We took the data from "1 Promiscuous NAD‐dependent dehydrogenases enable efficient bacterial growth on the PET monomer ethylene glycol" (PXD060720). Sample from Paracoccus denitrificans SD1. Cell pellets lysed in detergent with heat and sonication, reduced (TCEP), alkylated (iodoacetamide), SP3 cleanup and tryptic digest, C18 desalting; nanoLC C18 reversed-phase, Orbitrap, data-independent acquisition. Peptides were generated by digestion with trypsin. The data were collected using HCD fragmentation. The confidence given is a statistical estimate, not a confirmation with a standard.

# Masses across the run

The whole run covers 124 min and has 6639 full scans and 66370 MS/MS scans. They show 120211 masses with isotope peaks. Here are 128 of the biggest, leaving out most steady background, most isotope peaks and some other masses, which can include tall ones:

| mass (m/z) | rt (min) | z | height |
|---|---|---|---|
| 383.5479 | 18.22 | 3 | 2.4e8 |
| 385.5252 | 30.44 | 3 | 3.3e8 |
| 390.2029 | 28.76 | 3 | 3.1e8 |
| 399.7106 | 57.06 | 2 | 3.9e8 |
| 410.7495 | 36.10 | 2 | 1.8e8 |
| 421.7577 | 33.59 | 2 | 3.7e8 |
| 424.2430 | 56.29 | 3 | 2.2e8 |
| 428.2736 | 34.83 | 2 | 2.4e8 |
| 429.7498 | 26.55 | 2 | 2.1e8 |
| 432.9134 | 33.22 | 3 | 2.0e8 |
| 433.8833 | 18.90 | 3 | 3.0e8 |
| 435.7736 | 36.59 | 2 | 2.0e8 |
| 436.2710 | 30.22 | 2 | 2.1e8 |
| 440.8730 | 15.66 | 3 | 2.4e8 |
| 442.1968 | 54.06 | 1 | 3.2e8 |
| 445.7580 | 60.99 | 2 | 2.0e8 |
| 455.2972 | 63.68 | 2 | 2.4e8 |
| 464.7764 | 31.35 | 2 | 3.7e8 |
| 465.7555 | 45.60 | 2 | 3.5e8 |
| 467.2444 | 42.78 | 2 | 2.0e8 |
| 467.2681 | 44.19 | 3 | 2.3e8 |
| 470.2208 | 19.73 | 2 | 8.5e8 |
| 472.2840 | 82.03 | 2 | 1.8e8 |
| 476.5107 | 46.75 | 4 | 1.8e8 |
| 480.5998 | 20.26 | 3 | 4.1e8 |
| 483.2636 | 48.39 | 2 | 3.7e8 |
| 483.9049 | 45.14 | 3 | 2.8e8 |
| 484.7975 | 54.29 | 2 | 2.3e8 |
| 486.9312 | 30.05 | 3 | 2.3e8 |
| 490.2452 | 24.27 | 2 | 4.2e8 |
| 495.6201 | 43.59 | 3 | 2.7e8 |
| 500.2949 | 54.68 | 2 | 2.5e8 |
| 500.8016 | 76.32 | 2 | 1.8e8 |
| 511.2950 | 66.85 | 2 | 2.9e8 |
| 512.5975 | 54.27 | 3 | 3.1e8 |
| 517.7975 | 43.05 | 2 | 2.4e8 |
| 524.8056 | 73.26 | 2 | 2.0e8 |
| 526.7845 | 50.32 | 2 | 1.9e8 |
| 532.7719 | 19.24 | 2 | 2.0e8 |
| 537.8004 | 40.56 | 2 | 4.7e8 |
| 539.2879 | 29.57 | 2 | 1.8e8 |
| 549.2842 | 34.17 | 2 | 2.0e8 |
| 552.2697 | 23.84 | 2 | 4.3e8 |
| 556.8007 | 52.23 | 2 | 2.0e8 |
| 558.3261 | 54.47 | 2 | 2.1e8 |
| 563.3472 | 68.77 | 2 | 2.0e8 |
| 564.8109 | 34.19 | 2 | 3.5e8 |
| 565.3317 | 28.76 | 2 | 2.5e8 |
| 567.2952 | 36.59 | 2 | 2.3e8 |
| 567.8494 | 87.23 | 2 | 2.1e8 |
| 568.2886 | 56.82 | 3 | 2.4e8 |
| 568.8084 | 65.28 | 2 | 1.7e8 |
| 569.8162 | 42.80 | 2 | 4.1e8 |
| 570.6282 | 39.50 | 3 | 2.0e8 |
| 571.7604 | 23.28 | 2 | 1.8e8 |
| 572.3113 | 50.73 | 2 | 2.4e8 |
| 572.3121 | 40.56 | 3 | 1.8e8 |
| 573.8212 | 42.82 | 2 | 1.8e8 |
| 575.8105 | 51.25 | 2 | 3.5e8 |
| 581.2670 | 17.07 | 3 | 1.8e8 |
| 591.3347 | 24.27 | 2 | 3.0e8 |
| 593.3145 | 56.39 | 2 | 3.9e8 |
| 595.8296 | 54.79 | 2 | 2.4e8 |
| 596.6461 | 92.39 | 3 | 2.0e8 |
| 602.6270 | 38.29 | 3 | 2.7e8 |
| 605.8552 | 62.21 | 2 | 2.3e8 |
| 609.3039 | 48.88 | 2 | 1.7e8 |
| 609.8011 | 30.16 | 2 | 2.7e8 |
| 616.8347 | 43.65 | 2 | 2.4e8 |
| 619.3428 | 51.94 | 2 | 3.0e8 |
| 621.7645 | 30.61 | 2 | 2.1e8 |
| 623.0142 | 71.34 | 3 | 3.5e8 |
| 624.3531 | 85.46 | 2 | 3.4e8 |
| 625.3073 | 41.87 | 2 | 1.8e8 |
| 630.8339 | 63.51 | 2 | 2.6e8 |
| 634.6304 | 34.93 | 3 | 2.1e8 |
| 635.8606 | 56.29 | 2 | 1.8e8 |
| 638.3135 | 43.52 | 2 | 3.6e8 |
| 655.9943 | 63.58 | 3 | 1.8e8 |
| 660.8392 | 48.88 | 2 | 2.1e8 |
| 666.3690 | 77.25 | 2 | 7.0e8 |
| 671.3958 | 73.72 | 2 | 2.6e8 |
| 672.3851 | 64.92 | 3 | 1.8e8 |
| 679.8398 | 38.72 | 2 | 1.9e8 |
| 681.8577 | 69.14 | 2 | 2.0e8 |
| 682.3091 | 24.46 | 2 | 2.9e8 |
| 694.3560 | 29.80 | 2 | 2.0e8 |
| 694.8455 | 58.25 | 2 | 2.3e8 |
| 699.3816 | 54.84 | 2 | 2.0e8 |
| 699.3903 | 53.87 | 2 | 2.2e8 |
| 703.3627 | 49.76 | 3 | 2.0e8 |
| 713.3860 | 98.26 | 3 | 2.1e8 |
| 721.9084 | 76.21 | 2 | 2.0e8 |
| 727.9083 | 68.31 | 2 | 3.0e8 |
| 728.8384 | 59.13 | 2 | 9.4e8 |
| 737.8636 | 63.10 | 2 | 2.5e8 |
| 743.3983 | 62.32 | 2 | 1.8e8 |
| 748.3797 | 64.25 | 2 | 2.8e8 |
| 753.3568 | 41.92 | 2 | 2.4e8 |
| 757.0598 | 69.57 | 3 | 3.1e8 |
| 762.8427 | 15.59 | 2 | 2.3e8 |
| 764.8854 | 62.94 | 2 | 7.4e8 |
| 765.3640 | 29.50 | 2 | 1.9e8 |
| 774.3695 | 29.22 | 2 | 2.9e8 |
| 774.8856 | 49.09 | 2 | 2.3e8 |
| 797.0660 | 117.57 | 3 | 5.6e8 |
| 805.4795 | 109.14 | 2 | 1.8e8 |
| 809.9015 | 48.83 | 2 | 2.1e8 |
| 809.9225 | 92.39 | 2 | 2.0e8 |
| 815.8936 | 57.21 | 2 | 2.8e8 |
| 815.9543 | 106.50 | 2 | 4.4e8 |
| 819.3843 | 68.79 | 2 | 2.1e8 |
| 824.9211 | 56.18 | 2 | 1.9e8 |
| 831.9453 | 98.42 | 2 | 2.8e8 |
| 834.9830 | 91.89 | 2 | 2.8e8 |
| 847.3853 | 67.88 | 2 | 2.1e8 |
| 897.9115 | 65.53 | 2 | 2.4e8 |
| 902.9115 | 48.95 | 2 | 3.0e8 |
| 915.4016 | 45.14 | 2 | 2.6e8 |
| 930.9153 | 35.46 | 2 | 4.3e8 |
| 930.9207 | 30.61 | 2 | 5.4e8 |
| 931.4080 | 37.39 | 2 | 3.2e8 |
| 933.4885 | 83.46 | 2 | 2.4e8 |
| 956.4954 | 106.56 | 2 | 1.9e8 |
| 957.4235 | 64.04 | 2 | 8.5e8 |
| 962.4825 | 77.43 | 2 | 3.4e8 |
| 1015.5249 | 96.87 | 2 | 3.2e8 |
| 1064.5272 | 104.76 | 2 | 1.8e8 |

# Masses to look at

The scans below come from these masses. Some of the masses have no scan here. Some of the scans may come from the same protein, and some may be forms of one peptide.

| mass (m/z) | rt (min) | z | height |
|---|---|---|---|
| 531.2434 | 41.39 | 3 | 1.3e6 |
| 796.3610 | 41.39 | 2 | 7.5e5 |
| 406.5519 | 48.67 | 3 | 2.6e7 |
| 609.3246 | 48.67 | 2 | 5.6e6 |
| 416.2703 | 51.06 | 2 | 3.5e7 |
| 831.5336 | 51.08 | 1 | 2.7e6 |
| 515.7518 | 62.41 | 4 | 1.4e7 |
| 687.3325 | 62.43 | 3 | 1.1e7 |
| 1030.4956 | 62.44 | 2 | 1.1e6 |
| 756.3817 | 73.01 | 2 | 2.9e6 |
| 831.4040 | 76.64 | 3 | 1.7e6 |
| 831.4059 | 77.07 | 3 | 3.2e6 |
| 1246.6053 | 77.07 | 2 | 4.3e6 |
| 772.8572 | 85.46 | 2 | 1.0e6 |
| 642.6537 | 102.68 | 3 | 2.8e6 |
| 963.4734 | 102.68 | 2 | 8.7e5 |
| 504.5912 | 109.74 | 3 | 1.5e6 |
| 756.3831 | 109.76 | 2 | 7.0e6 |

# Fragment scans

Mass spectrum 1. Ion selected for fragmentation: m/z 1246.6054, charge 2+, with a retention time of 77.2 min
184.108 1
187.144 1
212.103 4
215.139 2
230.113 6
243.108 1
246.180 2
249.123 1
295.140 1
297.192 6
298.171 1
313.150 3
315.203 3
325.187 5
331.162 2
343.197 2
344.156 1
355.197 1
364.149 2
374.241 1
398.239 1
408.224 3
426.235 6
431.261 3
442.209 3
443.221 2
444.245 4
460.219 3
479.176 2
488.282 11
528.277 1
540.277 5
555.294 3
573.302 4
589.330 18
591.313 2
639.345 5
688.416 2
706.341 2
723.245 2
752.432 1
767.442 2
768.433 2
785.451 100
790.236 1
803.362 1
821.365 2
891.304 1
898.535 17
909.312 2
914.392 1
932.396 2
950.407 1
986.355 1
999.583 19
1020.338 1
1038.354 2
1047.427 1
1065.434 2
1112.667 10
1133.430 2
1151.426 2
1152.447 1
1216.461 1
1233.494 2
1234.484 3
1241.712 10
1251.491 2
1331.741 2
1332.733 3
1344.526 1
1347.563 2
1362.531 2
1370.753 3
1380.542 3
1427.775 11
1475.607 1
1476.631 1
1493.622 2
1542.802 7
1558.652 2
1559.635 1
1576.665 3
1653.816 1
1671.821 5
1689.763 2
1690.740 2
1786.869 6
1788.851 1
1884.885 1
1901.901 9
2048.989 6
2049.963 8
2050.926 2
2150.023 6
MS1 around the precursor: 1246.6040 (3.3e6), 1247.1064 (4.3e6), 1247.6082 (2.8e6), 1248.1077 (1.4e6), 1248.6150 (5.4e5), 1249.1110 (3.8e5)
Candidate: AGTITFDDEDGEELTLPVTGGQVK (confidence 99%)
What each peak is: 246.18 (y2), 374.24 (y3), 431.26 (y4), 488.28 (y5), 589.33 (y6), 785.45 (y8), 898.54 (y9), 999.58 (y10), 1112.67 (y11), 1241.71 (y12), 1370.75 (y13), 1427.78 (y14), 1542.80 (y15), 1786.87 (y17), 1901.90 (y18), 2150.02 (y20), 230.11 (b3), 343.20 (b4), 444.25 (b5), 591.31 (b6), 706.34 (b7), 821.37 (b8), 950.41 (b9), 1065.43 (b10), 1251.49 (b12), 1380.54 (b13), 1493.62 (b14), 767.44 (y8-H2O), 1884.89 (y18-NH3), 212.10 (b3-H2O), 325.19 (b4-H2O), 426.24 (b5-H2O), 573.30 (b6-H2O), 803.36 (b8-H2O), 932.40 (b9-H2O), 1047.43 (b10-H2O), 1233.49 (b12-H2O), 1362.53 (b13-H2O), 1475.61 (b14-H2O), 1576.67 (b15-H2O), 1689.76 (b16-H2O), 315.20 (a4), 187.14 (int(TI-CO)), 215.14 (int(TI)), 243.11 (int(GGQ)), 249.12 (int(TF)), 344.16 (int(TGGQ)), 355.20 (int(PVTG)), 364.15 (int(TFD)), 479.18 (int(TFDD)), 540.28 (int(PVTGGQ))

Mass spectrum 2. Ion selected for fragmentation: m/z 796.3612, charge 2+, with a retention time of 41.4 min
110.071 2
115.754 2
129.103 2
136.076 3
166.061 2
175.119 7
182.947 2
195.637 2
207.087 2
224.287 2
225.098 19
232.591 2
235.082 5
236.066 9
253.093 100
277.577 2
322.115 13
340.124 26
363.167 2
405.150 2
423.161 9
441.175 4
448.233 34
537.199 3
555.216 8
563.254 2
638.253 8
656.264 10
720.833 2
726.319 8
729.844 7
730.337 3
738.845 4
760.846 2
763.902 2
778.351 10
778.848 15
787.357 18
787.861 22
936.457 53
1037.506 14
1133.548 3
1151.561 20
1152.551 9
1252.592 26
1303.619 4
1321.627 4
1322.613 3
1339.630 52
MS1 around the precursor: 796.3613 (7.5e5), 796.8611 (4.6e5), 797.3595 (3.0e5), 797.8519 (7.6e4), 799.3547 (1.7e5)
Candidate: DHSTNTPIYDGICR (confidence 90%)
What each peak is: 175.12 (y1), 448.23 (y4), 563.25 (y5), 726.32 (y6), 936.46 (y8), 1037.51 (y9), 1151.56 (y10), 1252.59 (y11), 1339.63 (y12), 738.85 (y13^2), 253.09 (b2), 340.12 (b3), 441.18 (b4), 555.22 (b5), 656.26 (b6), 1133.55 (y10-H2O), 1321.63 (y12-H2O), 1322.61 (y12-NH3), 729.84 (y13-H2O^2), 730.34 (y13-NH3^2), 235.08 (b2-H2O), 322.12 (b3-H2O), 423.16 (b4-H2O), 537.20 (b5-H2O), 638.25 (b6-H2O), 225.10 (a2), 787.36 (precursor-H2O^2), 787.86 (precursor-NH3^2), 110.07 (H immonium), 136.08 (Y immonium)

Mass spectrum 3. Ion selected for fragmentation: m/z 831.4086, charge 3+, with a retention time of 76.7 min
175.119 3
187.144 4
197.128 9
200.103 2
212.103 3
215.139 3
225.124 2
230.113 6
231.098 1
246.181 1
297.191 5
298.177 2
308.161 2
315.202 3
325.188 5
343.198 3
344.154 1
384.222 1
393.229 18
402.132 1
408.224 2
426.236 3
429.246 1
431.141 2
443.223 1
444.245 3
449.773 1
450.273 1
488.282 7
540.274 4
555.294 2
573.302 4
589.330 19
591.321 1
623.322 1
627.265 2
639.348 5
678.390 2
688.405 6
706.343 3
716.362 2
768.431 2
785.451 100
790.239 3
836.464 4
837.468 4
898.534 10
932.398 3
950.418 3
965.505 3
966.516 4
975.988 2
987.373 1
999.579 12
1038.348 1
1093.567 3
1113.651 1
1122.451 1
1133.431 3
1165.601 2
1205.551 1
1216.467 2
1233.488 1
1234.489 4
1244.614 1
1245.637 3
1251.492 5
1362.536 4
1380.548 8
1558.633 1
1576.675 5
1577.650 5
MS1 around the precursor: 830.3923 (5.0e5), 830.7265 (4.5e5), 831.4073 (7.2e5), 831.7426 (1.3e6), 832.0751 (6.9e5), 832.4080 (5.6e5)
The same neutral mass as scan 1, at another charge and at about the same time. Shared peaks include scan 1's b12, b13, y2, y5, y6, y8, y9 and y10.
Candidate: AGTITFDDEDGEELTLPVTGGQVK (confidence 99%)
What each peak is: 246.18 (y2), 488.28 (y5), 589.33 (y6), 688.41 (y7), 785.45 (y8), 393.23 (y8^2), 898.53 (y9), 449.77 (y9^2), 999.58 (y10), 230.11 (b3), 343.20 (b4), 444.25 (b5), 591.32 (b6), 706.34 (b7), 950.42 (b9), 1122.45 (b11), 1251.49 (b12), 1380.55 (b13), 768.43 (y8-NH3), 384.22 (y8-H2O^2), 212.10 (b3-H2O), 325.19 (b4-H2O), 426.24 (b5-H2O), 573.30 (b6-H2O), 932.40 (b9-H2O), 1233.49 (b12-H2O), 1362.54 (b13-H2O), 1576.68 (b15-H2O), 315.20 (a4), 187.14 (int(TI-CO)), 197.13 (int(PV)), 215.14 (int(TI)), 298.18 (int(PVT)), 344.15 (int(TGGQ)), 431.14 (int(EDGE)), 540.27 (int(PVTGGQ)), 450.27 (y9^2 isotope)

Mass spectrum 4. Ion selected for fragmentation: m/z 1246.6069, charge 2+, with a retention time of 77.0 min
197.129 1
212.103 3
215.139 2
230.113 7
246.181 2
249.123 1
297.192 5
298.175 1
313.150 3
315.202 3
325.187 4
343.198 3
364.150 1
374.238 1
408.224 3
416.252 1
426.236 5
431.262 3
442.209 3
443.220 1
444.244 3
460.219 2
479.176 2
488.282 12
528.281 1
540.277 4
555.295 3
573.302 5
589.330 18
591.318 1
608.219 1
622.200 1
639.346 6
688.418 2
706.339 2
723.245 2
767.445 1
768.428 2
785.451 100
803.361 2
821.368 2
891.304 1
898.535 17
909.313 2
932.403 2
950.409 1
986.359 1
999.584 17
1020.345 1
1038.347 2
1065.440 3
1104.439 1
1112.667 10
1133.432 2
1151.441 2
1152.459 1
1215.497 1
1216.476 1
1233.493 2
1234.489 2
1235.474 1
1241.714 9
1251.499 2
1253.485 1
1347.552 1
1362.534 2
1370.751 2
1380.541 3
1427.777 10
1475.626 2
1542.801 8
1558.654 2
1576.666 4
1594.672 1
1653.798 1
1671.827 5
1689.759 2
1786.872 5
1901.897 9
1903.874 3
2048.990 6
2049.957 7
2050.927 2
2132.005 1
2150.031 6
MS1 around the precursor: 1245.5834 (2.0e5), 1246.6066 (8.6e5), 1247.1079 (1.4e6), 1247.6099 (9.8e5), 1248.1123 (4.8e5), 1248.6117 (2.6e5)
The same precursor as scan 1 and at about the same time. Shared peaks include scan 1's y11, y12, y13, y14, y15, y17, y18 and y20.
Candidate: AGTITFDDEDGEELTLPVTGGQVK (confidence 99%)
What each peak is: 246.18 (y2), 374.24 (y3), 431.26 (y4), 488.28 (y5), 589.33 (y6), 785.45 (y8), 898.54 (y9), 999.58 (y10), 1112.67 (y11), 1241.71 (y12), 1370.75 (y13), 1427.78 (y14), 1542.80 (y15), 1671.83 (y16), 1786.87 (y17), 1901.90 (y18), 2150.03 (y20), 230.11 (b3), 343.20 (b4), 444.24 (b5), 591.32 (b6), 706.34 (b7), 821.37 (b8), 950.41 (b9), 1065.44 (b10), 1251.50 (b12), 1380.54 (b13), 1594.67 (b15), 1903.87 (b18), 767.45 (y8-H2O), 768.43 (y8-NH3), 2132.01 (y20-H2O), 212.10 (b3-H2O), 325.19 (b4-H2O), 426.24 (b5-H2O), 573.30 (b6-H2O), 803.36 (b8-H2O), 932.40 (b9-H2O), 1104.44 (b11-H2O), 1233.49 (b12-H2O), 1362.53 (b13-H2O), 1475.63 (b14-H2O), 1576.67 (b15-H2O), 1689.76 (b16-H2O), 315.20 (a4), 416.25 (a5), 197.13 (int(PV)), 215.14 (int(TI)), 249.12 (int(TF)), 298.18 (int(PVT)), 364.15 (int(TFD)), 479.18 (int(TFDD)), 540.28 (int(PVTGGQ)), 1234.49 (b12-H2O isotope)

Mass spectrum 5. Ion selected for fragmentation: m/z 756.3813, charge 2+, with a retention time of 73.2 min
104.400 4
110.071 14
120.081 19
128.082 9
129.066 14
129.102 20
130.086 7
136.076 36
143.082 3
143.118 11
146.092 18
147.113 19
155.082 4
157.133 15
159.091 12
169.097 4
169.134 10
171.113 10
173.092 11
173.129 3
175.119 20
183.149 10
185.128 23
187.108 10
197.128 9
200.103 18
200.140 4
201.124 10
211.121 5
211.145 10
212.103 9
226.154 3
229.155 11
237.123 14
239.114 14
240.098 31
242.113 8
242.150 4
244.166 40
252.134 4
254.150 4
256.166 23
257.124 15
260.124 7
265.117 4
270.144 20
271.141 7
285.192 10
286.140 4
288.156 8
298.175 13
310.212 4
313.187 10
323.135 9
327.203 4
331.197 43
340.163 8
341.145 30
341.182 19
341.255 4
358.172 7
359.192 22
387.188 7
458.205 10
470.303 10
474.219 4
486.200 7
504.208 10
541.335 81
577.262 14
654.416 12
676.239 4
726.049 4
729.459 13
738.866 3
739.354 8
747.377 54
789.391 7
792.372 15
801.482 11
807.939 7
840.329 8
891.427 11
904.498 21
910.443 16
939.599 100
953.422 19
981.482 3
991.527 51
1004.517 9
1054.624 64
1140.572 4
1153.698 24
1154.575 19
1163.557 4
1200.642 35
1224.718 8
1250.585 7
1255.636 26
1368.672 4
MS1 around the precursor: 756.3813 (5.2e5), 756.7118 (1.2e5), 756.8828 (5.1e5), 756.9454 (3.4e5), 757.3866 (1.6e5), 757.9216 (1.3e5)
Candidate: QQTYSCFLPISPK (confidence 90%)
What each peak is: 147.11 (y1), 244.17 (y2), 331.20 (y3), 541.34 (y5), 654.42 (y6), 801.48 (y7), 904.50 (y8), 991.53 (y9), 1255.64 (y11), 257.12 (b2), 358.17 (b3), 129.10 (y1-H2O), 130.09 (y1-NH3), 226.15 (y2-H2O), 313.19 (y3-H2O), 239.11 (b2-H2O), 240.10 (b2-NH3), 340.16 (b3-H2O), 341.15 (b3-NH3), 504.21 (b4-NH3), 840.33 (b7-H2O), 953.42 (b8-H2O), 1163.56 (b10-H2O), 1250.59 (b11-H2O), 747.38 (precursor-H2O^2), 173.13 (int(IS-CO)), 183.15 (int(LP-CO)), 201.12 (int(IS)), 211.15 (int(LP)), 237.12 (int(TY-CO)), 265.12 (int(TY)), 298.18 (int(PIS)), 120.08 (F immonium), 136.08 (Y immonium)

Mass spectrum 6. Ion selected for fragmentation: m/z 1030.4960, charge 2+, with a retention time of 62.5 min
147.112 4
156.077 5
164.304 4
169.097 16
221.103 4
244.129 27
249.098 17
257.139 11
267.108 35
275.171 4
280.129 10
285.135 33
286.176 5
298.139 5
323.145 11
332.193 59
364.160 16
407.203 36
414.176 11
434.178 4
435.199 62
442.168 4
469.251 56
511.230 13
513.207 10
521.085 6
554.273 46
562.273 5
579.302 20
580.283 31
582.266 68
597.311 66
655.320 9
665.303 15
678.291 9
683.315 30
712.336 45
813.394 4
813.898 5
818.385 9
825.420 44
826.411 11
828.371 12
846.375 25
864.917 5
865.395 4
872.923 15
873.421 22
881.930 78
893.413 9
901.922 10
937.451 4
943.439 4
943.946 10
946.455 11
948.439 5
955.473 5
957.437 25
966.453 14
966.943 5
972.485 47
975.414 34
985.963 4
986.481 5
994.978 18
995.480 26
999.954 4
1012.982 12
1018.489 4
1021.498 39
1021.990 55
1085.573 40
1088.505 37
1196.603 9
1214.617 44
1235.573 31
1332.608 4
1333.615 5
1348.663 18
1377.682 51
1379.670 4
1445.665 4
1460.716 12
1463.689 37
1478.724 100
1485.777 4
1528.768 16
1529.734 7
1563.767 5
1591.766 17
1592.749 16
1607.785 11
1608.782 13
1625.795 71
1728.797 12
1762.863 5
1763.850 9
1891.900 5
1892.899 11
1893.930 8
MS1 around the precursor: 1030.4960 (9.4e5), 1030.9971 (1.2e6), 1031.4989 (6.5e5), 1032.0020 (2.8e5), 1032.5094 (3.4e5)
Candidate: APEHFTYELFLDQHGQK (confidence 99%)
What each peak is: 147.11 (y1), 275.17 (y2), 332.19 (y3), 469.25 (y4), 597.31 (y5), 712.34 (y6), 825.42 (y7), 972.49 (y8), 1085.57 (y9), 1214.62 (y10), 1377.68 (y11), 1478.72 (y12), 1625.80 (y13), 813.39 (y13^2), 1762.86 (y14), 881.93 (y14^2), 1891.90 (y15), 946.46 (y15^2), 994.98 (y16^2), 169.10 (b2), 298.14 (b3), 435.20 (b4), 582.27 (b5), 683.32 (b6), 846.38 (b7), 975.41 (b8), 1088.51 (b9), 1235.57 (b10), 1348.66 (b11), 1463.69 (b12), 1728.80 (b14), 893.41 (b15^2), 957.44 (b16^2), 580.28 (y5-NH3), 955.47 (y8-NH3), 1196.60 (y10-H2O), 1460.72 (y12-H2O), 1607.79 (y13-H2O), 1608.78 (y13-NH3), 872.92 (y14-H2O^2), 873.42 (y14-NH3^2), 937.45 (y15-H2O^2), 985.96 (y16-H2O^2), 280.13 (b3-H2O), 665.30 (b6-H2O), 828.37 (b7-H2O), 1445.67 (b12-H2O), 948.44 (b16-H2O^2), 407.20 (a4), 554.27 (a5), 655.32 (a6), 818.39 (a7), 1021.50 (precursor-H2O^2), 1021.99 (precursor-NH3^2), 249.10 (int(EH-H2O)), 257.14 (int(HF-CO)), 267.11 (int(EH)), 285.14 (int(HF)), 323.15 (int(QHG)), 364.16 (int(PEH)), 414.18 (int(EHF)), 511.23 (int(PEHF)), 813.90 (y13^2 isotope), 995.48 (y16^2 isotope), 1892.90 (y15 isotope)

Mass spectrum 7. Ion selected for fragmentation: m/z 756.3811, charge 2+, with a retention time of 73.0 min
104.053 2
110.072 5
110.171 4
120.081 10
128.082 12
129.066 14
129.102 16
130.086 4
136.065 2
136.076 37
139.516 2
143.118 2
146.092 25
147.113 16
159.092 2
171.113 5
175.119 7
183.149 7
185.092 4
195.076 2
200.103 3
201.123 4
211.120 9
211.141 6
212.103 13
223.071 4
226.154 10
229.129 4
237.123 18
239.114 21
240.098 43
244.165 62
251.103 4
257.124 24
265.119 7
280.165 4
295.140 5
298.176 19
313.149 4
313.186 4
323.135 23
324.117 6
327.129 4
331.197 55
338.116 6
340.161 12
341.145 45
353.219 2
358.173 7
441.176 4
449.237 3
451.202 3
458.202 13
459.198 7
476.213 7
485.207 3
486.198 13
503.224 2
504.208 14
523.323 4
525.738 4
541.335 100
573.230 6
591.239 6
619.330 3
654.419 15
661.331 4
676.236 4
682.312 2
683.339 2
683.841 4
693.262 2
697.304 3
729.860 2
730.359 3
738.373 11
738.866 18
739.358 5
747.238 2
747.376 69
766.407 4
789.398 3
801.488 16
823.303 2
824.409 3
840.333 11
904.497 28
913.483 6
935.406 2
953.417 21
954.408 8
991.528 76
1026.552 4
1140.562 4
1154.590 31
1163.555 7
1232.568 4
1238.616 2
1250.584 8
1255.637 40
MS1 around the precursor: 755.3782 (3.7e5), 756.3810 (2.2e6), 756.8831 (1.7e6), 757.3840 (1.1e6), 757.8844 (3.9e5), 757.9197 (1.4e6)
The same precursor as scan 5 and at about the same time. The peaks in common include scan 5's y2, y3, y5, y6, y7, y8, y9 and y11.
Candidate: QQTYSCFLPISPK (confidence 90%)
What each peak is: 147.11 (y1), 244.17 (y2), 331.20 (y3), 541.34 (y5), 654.42 (y6), 801.49 (y7), 904.50 (y8), 991.53 (y9), 1154.59 (y10), 1255.64 (y11), 257.12 (b2), 358.17 (b3), 129.10 (y1-H2O), 130.09 (y1-NH3), 226.15 (y2-H2O), 313.19 (y3-H2O), 523.32 (y5-H2O), 1238.62 (y11-NH3), 683.84 (y12-NH3^2), 239.11 (b2-H2O), 240.10 (b2-NH3), 340.16 (b3-H2O), 341.15 (b3-NH3), 503.22 (b4-H2O), 504.21 (b4-NH3), 591.24 (b5-NH3), 693.26 (b6-H2O), 840.33 (b7-H2O), 953.42 (b8-H2O), 954.41 (b8-NH3), 1163.56 (b10-H2O), 1250.58 (b11-H2O), 229.13 (a2), 747.38 (precursor-H2O^2), 185.09 (int(SP)), 201.12 (int(IS)), 237.12 (int(TY-CO)), 251.10 (int(YS)), 265.12 (int(TY)), 280.17 (int(PIS-H2O)), 298.18 (int(PIS)), 338.12 (int(SCF)), 451.20 (int(SCFL)), 120.08 (F immonium), 136.08 (Y immonium)

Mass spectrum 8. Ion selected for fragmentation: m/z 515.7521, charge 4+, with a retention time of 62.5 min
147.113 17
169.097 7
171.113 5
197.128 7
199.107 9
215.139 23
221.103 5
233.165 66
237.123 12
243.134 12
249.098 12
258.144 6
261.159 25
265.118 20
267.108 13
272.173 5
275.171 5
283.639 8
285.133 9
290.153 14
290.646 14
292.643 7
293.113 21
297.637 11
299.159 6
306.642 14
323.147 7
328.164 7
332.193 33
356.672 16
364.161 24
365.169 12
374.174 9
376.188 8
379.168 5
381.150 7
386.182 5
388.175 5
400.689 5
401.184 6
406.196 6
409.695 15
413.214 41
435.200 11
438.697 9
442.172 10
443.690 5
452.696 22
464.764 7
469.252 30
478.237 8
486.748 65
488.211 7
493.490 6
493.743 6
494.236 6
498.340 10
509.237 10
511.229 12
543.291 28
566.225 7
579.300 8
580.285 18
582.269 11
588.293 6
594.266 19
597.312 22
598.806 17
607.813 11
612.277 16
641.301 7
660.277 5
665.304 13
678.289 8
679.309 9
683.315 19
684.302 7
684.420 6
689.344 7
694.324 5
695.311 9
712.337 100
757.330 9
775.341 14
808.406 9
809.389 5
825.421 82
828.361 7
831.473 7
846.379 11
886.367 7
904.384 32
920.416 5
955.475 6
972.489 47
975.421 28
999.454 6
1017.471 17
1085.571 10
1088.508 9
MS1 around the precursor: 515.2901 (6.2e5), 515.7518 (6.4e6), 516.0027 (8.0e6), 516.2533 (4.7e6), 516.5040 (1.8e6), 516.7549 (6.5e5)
Same neutral mass as scan 6, in a different charge state and at about the same time. Shared peaks include scan 6's y2, y3, y4, y5, y6, y7, y8 and y9.
Candidate: APEHFTYELFLDQHGQK (confidence 99%)
What each peak is: 147.11 (y1), 275.17 (y2), 332.19 (y3), 469.25 (y4), 597.31 (y5), 299.16 (y5^2), 712.34 (y6), 356.67 (y6^2), 825.42 (y7), 413.21 (y7^2), 972.49 (y8), 486.75 (y8^2), 1085.57 (y9), 543.29 (y9^2), 607.81 (y10^2), 689.34 (y11^2), 588.29 (y14^3), 169.10 (b2), 435.20 (b4), 582.27 (b5), 683.32 (b6), 846.38 (b7), 975.42 (b8), 488.21 (b8^2), 1088.51 (b9), 258.14 (y2-NH3), 580.29 (y5-NH3), 290.65 (y5-NH3^2), 694.32 (y6-H2O), 695.31 (y6-NH3), 478.24 (y8-NH3^2), 598.81 (y10-H2O^2), 665.30 (b6-H2O), 828.36 (b7-H2O), 215.14 (int(EL-CO)), 233.17 (int(LF-CO)), 237.12 (int(TY-CO)), 243.13 (int(EL)), 249.10 (int(EH-H2O)), 261.16 (int(LF)), 265.12 (int(TY)), 267.11 (int(EH)), 285.13 (int(HF)), 293.11 (int(YE)), 323.15 (int(QHG)), 364.16 (int(PEH)), 376.19 (int(FLD)), 381.15 (int(DQH)), 386.18 (int(HFT)), 406.20 (int(YEL)), 494.24 (int(LDQH)), 511.23 (int(PEHF)), 612.28 (int(PEHFT)), 775.34 (int(PEHFTY))

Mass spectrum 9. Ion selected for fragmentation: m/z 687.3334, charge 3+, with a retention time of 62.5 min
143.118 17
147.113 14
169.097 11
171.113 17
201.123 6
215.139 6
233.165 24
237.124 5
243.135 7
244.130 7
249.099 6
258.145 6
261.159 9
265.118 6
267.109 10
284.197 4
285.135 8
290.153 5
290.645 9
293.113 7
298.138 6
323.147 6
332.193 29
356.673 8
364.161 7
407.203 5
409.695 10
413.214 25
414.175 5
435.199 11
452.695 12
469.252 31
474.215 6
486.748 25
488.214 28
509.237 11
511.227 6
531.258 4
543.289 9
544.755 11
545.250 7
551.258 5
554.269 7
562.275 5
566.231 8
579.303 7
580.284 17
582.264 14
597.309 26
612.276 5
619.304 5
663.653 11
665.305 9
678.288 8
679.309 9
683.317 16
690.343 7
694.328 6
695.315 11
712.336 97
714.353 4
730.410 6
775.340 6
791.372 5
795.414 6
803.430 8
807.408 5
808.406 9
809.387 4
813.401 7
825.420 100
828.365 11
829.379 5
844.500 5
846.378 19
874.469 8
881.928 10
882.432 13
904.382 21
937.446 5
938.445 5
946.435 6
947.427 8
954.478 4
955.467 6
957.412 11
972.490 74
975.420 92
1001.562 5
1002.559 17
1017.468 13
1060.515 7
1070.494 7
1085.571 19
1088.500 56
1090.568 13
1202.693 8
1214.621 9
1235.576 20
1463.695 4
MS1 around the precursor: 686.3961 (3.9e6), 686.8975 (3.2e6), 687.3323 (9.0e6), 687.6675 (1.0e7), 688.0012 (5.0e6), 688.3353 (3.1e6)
The same neutral mass as scan 6, in a different charge state and at about the same time. Recurring here: scan 6's y5, y6, y7, y8, y9, y10, y13^2 and y14^2.
Candidate: APEHFTYELFLDQHGQK (confidence 99%)
What each peak is: 147.11 (y1), 332.19 (y3), 469.25 (y4), 597.31 (y5), 712.34 (y6), 356.67 (y6^2), 825.42 (y7), 413.21 (y7^2), 972.49 (y8), 486.75 (y8^2), 1085.57 (y9), 543.29 (y9^2), 1214.62 (y10), 813.40 (y13^2), 881.93 (y14^2), 663.65 (y16^3), 169.10 (b2), 298.14 (b3), 435.20 (b4), 582.26 (b5), 683.32 (b6), 846.38 (b7), 975.42 (b8), 488.21 (b8^2), 1088.50 (b9), 544.76 (b9^2), 1235.58 (b10), 1463.70 (b12), 258.15 (y2-NH3), 580.28 (y5-NH3), 290.65 (y5-NH3^2), 694.33 (y6-H2O), 695.32 (y6-NH3), 807.41 (y7-H2O), 954.48 (y8-H2O), 955.47 (y8-NH3), 937.45 (y15-H2O^2), 665.31 (b6-H2O), 828.37 (b7-H2O), 957.41 (b8-H2O), 1070.49 (b9-H2O), 407.20 (a4), 554.27 (a5), 947.43 (a8), 1060.52 (a9), 215.14 (int(EL-CO)), 233.17 (int(LF-CO)), 237.12 (int(TY-CO)), 243.14 (int(EL)), 249.10 (int(EH-H2O)), 261.16 (int(LF)), 265.12 (int(TY)), 267.11 (int(EH)), 285.14 (int(HF)), 293.11 (int(YE)), 323.15 (int(QHG)), 364.16 (int(PEH)), 414.18 (int(EHF)), 511.23 (int(PEHF)), 612.28 (int(PEHFT)), 775.34 (int(PEHFTY)), 882.43 (y14^2 isotope)

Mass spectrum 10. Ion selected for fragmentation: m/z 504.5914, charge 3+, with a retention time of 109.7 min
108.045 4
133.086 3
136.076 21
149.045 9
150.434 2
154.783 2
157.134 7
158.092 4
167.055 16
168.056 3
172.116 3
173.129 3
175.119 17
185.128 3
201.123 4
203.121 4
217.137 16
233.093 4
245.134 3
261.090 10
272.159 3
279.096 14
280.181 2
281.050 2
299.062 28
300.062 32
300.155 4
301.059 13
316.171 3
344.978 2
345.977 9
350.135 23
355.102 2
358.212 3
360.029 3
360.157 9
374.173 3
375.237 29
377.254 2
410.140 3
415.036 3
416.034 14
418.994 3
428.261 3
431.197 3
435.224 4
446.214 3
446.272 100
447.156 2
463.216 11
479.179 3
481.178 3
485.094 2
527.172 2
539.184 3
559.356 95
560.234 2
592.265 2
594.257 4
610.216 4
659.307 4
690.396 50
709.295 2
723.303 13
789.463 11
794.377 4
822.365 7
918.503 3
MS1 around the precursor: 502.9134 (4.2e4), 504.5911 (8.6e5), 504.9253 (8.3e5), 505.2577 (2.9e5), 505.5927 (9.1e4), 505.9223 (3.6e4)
Candidate: YDAIMEVMLASLR (confidence 99%)
What each peak is: 175.12 (y1), 375.24 (y3), 446.27 (y4), 559.36 (y5), 280.18 (y5^2), 690.40 (y6), 789.46 (y7), 918.50 (y8), 279.10 (b2), 350.14 (b3), 463.22 (b4), 594.26 (b5), 723.30 (b6), 822.37 (b7), 158.09 (y1-NH3), 358.21 (y3-NH3), 428.26 (y4-H2O), 261.09 (b2-H2O), 435.22 (a4), 794.38 (a7), 157.13 (int(AI-CO)), 173.13 (int(SL-CO)), 185.13 (int(AI)), 201.12 (int(SL)), 217.14 (int(IM-CO)), 245.13 (int(IM)), 272.16 (int(LAS)), 300.16 (int(DAI)), 316.17 (int(AIM)), 360.16 (int(MEV)), 374.17 (int(IME)), 431.20 (int(DAIM)), 136.08 (Y immonium)

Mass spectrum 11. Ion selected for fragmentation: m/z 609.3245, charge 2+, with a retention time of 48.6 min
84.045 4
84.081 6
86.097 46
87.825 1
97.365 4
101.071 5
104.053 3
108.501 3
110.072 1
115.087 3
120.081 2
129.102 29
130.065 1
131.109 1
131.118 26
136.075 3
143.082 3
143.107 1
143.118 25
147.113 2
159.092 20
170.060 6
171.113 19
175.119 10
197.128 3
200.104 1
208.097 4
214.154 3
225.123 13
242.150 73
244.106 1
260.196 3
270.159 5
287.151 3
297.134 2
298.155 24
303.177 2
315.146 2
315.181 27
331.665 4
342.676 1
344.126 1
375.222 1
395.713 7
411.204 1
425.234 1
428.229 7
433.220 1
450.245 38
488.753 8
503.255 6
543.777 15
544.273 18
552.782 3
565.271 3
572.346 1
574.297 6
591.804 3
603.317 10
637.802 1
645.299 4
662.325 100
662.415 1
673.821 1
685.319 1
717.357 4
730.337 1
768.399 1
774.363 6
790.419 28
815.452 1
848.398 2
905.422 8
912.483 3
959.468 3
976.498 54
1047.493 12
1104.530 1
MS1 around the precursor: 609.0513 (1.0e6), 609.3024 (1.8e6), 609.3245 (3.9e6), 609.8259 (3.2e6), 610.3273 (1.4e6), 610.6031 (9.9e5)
Candidate: LQWKPDFGAR (confidence 99%)
What each peak is: 175.12 (y1), 303.18 (y3), 450.25 (y4), 565.27 (y5), 662.33 (y6), 331.67 (y6^2), 790.42 (y7), 395.71 (y7^2), 976.50 (y8), 488.75 (y8^2), 552.78 (y9^2), 242.15 (b2), 428.23 (b3), 768.40 (b6), 433.22 (y4-NH3), 645.30 (y6-NH3), 959.47 (y8-NH3), 543.78 (y9-H2O^2), 544.27 (y9-NH3^2), 225.12 (b2-NH3), 411.20 (b3-NH3), 214.15 (a2), 287.15 (int(QW-CO)), 315.15 (int(QW)), 315.18 (int(WK)), 84.05 (Q-NH3 immonium), 84.08 (K-NH3 immonium), 86.10 (L/I immonium), 101.07 (Q immonium), 120.08 (F immonium), 159.09 (W immonium)
Further peaks fit a co-eluting peptide: AVAAGMNPMDLK, 2+, precursor 609.30. Ions: 147.11 (y1), 171.11 (b2), 260.20 (y2), 375.22 (y3), 603.32 (y5), 717.36 (y6), 848.40 (y7), 905.42 (y8), 1047.49 (y10)

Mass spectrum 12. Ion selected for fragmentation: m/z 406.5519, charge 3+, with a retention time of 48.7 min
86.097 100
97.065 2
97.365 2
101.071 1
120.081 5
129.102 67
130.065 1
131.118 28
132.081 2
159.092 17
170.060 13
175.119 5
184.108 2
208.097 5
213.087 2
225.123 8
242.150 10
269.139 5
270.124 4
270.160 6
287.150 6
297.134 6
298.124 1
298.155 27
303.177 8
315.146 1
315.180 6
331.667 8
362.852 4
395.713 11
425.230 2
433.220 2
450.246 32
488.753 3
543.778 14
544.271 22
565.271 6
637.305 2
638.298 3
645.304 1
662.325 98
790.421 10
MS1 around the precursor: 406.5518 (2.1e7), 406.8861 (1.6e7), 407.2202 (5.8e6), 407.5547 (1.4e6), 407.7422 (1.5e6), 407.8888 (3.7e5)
Same neutral mass as scan 11, in a different charge state and at about the same time. Shared peaks include that scan's y3, y4, y5, y6, y6^2, y7, y7^2 and y8^2.
Candidate: LQWKPDFGAR (confidence 99%)
What each peak is: 175.12 (y1), 303.18 (y3), 450.25 (y4), 565.27 (y5), 662.33 (y6), 331.67 (y6^2), 790.42 (y7), 395.71 (y7^2), 488.75 (y8^2), 242.15 (b2), 433.22 (y4-NH3), 645.30 (y6-NH3), 543.78 (y9-H2O^2), 544.27 (y9-NH3^2), 225.12 (b2-NH3), 213.09 (int(PD)), 287.15 (int(QW-CO)), 315.15 (int(QW)), 315.18 (int(WK)), 86.10 (L/I immonium), 101.07 (Q immonium), 120.08 (F immonium), 159.09 (W immonium)

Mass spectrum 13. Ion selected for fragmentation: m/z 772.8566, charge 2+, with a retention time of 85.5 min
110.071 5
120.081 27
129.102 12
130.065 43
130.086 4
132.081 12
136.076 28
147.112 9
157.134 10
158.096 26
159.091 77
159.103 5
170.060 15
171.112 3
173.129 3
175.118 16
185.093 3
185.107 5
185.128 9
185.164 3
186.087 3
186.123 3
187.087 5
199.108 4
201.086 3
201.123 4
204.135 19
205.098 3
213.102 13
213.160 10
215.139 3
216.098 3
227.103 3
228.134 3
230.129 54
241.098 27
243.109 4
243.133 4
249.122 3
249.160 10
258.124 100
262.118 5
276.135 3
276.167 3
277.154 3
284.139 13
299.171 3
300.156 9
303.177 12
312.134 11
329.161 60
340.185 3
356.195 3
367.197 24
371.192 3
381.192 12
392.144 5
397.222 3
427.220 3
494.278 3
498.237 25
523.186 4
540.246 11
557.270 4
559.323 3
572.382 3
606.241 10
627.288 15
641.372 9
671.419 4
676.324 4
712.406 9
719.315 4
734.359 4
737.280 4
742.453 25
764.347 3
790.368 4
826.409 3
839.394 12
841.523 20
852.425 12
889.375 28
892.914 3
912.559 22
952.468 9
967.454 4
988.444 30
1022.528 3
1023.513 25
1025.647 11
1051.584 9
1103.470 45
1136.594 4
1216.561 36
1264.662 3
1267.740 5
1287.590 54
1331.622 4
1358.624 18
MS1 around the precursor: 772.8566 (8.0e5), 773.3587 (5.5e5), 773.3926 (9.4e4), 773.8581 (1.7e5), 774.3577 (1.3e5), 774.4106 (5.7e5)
Candidate: WAALDVDFEMYGK (confidence 99%)
What each peak is: 147.11 (y1), 204.14 (y2), 367.20 (y3), 498.24 (y4), 889.38 (y7), 988.44 (y8), 1103.47 (y9), 1216.56 (y10), 1287.59 (y11), 1358.62 (y12), 258.12 (b2), 329.16 (b3), 557.27 (b5), 129.10 (y1-H2O), 130.09 (y1-NH3), 186.12 (y2-H2O), 230.13 (a2), 764.35 (precursor-NH3^2), 157.13 (int(AL-CO)), 185.13 (int(AL)), 300.16 (int(ALD)), 371.19 (int(AALD)), 392.14 (int(DFE)), 523.19 (int(DFEM)), 120.08 (F immonium), 136.08 (Y immonium), 159.09 (W immonium)
Further peaks fit a co-eluting peptide: VTHSGALADILADPELAPQLGAR, 3+, precursor 772.42. Ions: 175.12 (y1), 201.12 (b2), 303.18 (y3), 641.37 (y6), 712.41 (y7), 852.43 (b9), 1051.58 (y10)

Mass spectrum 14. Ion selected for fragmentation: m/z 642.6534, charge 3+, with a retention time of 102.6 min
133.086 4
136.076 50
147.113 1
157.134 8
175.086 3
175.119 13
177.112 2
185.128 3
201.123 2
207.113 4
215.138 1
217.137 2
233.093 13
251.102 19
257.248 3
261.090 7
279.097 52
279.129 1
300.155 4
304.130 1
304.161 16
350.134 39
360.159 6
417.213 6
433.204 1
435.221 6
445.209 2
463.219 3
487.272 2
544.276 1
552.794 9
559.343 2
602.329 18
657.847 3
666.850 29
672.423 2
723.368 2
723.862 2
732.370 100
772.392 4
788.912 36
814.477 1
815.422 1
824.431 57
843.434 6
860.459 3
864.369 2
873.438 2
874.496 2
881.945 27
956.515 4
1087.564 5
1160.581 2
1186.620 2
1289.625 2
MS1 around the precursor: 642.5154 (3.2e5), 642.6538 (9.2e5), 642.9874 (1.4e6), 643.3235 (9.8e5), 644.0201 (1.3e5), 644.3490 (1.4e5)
Against scan 10, this peptide measures about 414.19 Da heavier. Shared peaks include scan 10's b2, b3, b4 and y1. Moved by the same mass, divided by the ion's charge: scan 10's y4 to 860.46 (y7 here), y5^2 to 487.27 (y8^2 here).
Candidate: YDAIMEVMLASLREER (confidence 99%)
What each peak is: 175.12 (y1), 304.16 (y2), 433.20 (y3), 860.46 (y7), 487.27 (y8^2), 552.79 (y9^2), 602.33 (y10^2), 666.85 (y11^2), 732.37 (y12^2), 788.91 (y13^2), 824.43 (y14^2), 881.95 (y15^2), 279.10 (b2), 350.13 (b3), 463.22 (b4), 772.39 (y6-NH3), 843.43 (y7-NH3), 956.52 (y8-NH3), 1087.56 (y9-NH3), 544.28 (y9-NH3^2), 1186.62 (y10-NH3), 657.85 (y11-H2O^2), 723.37 (y12-H2O^2), 723.86 (y12-NH3^2), 815.42 (y14-H2O^2), 873.44 (y15-NH3^2), 261.09 (b2-H2O), 445.21 (b4-H2O), 251.10 (a2), 435.22 (a4), 157.13 (int(AI-CO)), 185.13 (int(AI)), 201.12 (int(SL)), 300.16 (int(DAI)), 360.16 (int(MEV)), 136.08 (Y immonium)

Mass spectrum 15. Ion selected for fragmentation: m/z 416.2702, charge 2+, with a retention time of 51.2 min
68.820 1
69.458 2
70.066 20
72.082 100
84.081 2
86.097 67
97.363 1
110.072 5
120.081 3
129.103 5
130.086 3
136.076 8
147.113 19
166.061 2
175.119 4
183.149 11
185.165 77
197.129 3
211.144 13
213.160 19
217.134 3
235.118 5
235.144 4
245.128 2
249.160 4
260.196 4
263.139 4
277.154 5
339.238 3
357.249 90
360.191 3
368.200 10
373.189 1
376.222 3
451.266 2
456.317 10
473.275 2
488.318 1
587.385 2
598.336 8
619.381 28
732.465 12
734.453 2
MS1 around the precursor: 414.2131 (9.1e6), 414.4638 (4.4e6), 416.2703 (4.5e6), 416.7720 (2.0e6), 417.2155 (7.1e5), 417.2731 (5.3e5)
Candidate: VLYVPIK (confidence 99%)
What each peak is: 147.11 (y1), 260.20 (y2), 357.25 (y3), 456.32 (y4), 619.38 (y5), 732.47 (y6), 213.16 (b2), 376.22 (b3), 129.10 (y1-H2O), 130.09 (y1-NH3), 339.24 (y3-H2O), 185.17 (a2), 183.15 (int(PI-CO)), 197.13 (int(VP)), 211.14 (int(PI)), 235.14 (int(YV-CO)), 249.16 (int(LY-CO)), 263.14 (int(YV)), 277.15 (int(LY)), 360.19 (int(YVP)), 473.28 (int(LYVP)), 70.07 (P immonium), 72.08 (V immonium), 84.08 (K-NH3 immonium), 86.10 (L/I immonium), 136.08 (Y immonium)

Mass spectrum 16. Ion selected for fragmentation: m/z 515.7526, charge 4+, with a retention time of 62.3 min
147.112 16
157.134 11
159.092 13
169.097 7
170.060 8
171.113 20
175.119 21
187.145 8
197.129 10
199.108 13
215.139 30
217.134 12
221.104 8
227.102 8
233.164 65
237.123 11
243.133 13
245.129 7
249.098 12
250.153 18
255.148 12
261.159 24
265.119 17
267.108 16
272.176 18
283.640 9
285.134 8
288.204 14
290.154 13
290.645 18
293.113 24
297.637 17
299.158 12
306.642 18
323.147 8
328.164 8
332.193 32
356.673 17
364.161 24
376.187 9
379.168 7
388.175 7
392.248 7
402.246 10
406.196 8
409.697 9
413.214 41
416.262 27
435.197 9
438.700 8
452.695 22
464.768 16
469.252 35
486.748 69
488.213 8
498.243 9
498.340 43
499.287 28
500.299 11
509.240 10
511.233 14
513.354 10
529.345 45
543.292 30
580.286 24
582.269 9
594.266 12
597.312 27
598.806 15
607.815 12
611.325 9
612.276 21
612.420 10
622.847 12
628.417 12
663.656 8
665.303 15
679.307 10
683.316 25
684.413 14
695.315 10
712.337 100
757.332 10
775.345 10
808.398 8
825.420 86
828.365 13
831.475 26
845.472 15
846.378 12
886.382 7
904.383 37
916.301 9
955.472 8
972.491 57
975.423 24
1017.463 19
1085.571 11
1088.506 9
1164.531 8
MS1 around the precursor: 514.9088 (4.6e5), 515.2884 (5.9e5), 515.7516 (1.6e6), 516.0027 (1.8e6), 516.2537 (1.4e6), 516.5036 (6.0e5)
The same precursor as scan 8 and at about the same time. Shared peaks include that scan's y6^2, y7, y7^2, y8, y8^2, y9, y9^2 and y10^2.
Candidate: APEHFTYELFLDQHGQK (confidence 99%)
What each peak is: 147.11 (y1), 332.19 (y3), 469.25 (y4), 597.31 (y5), 299.16 (y5^2), 712.34 (y6), 356.67 (y6^2), 825.42 (y7), 413.21 (y7^2), 972.49 (y8), 486.75 (y8^2), 1085.57 (y9), 543.29 (y9^2), 607.82 (y10^2), 663.66 (y16^3), 169.10 (b2), 435.20 (b4), 582.27 (b5), 683.32 (b6), 846.38 (b7), 975.42 (b8), 488.21 (b8^2), 1088.51 (b9), 580.29 (y5-NH3), 290.65 (y5-NH3^2), 695.32 (y6-NH3), 808.40 (y7-NH3), 955.47 (y8-NH3), 598.81 (y10-H2O^2), 665.30 (b6-H2O), 828.37 (b7-H2O), 199.11 (int(PE-CO)), 215.14 (int(EL-CO)), 227.10 (int(PE)), 233.16 (int(LF-CO)), 237.12 (int(TY-CO)), 243.13 (int(EL)), 249.10 (int(EH-H2O)), 261.16 (int(LF)), 265.12 (int(TY)), 267.11 (int(EH)), 285.13 (int(HF)), 293.11 (int(YE)), 323.15 (int(QHG)), 364.16 (int(PEH)), 376.19 (int(FLD)), 406.20 (int(YEL)), 511.23 (int(PEHF)), 612.28 (int(PEHFT)), 775.35 (int(PEHFTY))

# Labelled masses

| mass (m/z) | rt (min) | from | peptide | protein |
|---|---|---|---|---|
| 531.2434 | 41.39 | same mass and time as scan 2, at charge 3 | DHSTNTPIYDGICR | lysS |
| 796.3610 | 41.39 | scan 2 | DHSTNTPIYDGICR | lysS |
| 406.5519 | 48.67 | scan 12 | LQWKPDFGAR | lysS |
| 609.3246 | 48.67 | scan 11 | LQWKPDFGAR | lysS |
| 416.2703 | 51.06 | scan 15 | VLYVPIK | lysS |
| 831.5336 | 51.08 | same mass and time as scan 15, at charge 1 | VLYVPIK | lysS |
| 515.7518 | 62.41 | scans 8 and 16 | APEHFTYELFLDQHGQK | lysS |
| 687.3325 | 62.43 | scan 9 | APEHFTYELFLDQHGQK | lysS |
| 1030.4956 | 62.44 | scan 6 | APEHFTYELFLDQHGQK | lysS |
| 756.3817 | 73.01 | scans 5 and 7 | QQTYSCFLPISPK | lysS |
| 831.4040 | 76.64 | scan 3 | AGTITFDDEDGEELTLPVTGGQVK | lysS |
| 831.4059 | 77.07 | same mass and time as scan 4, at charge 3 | AGTITFDDEDGEELTLPVTGGQVK | lysS |
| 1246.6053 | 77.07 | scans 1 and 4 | AGTITFDDEDGEELTLPVTGGQVK | lysS |
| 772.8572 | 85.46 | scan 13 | WAALDVDFEMYGK | lysS |
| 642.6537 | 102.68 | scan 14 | YDAIMEVMLASLREER | lysS |
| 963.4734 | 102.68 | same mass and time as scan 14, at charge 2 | YDAIMEVMLASLREER | lysS |
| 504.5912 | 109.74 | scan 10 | YDAIMEVMLASLR | lysS |
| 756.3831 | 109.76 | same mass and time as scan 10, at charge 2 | YDAIMEVMLASLR | lysS |

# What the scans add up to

- Scans 1, 2, 3, 4, 5, 6, 7, 8, 9, 10, 11, 12, 13, 14, 15 and 16: 9 peptides of Lysine--tRNA ligase (lysS, A1B1N2). These scans cover residues 164-192, 196-202, 208-268 and 274-290 of its 530 residues.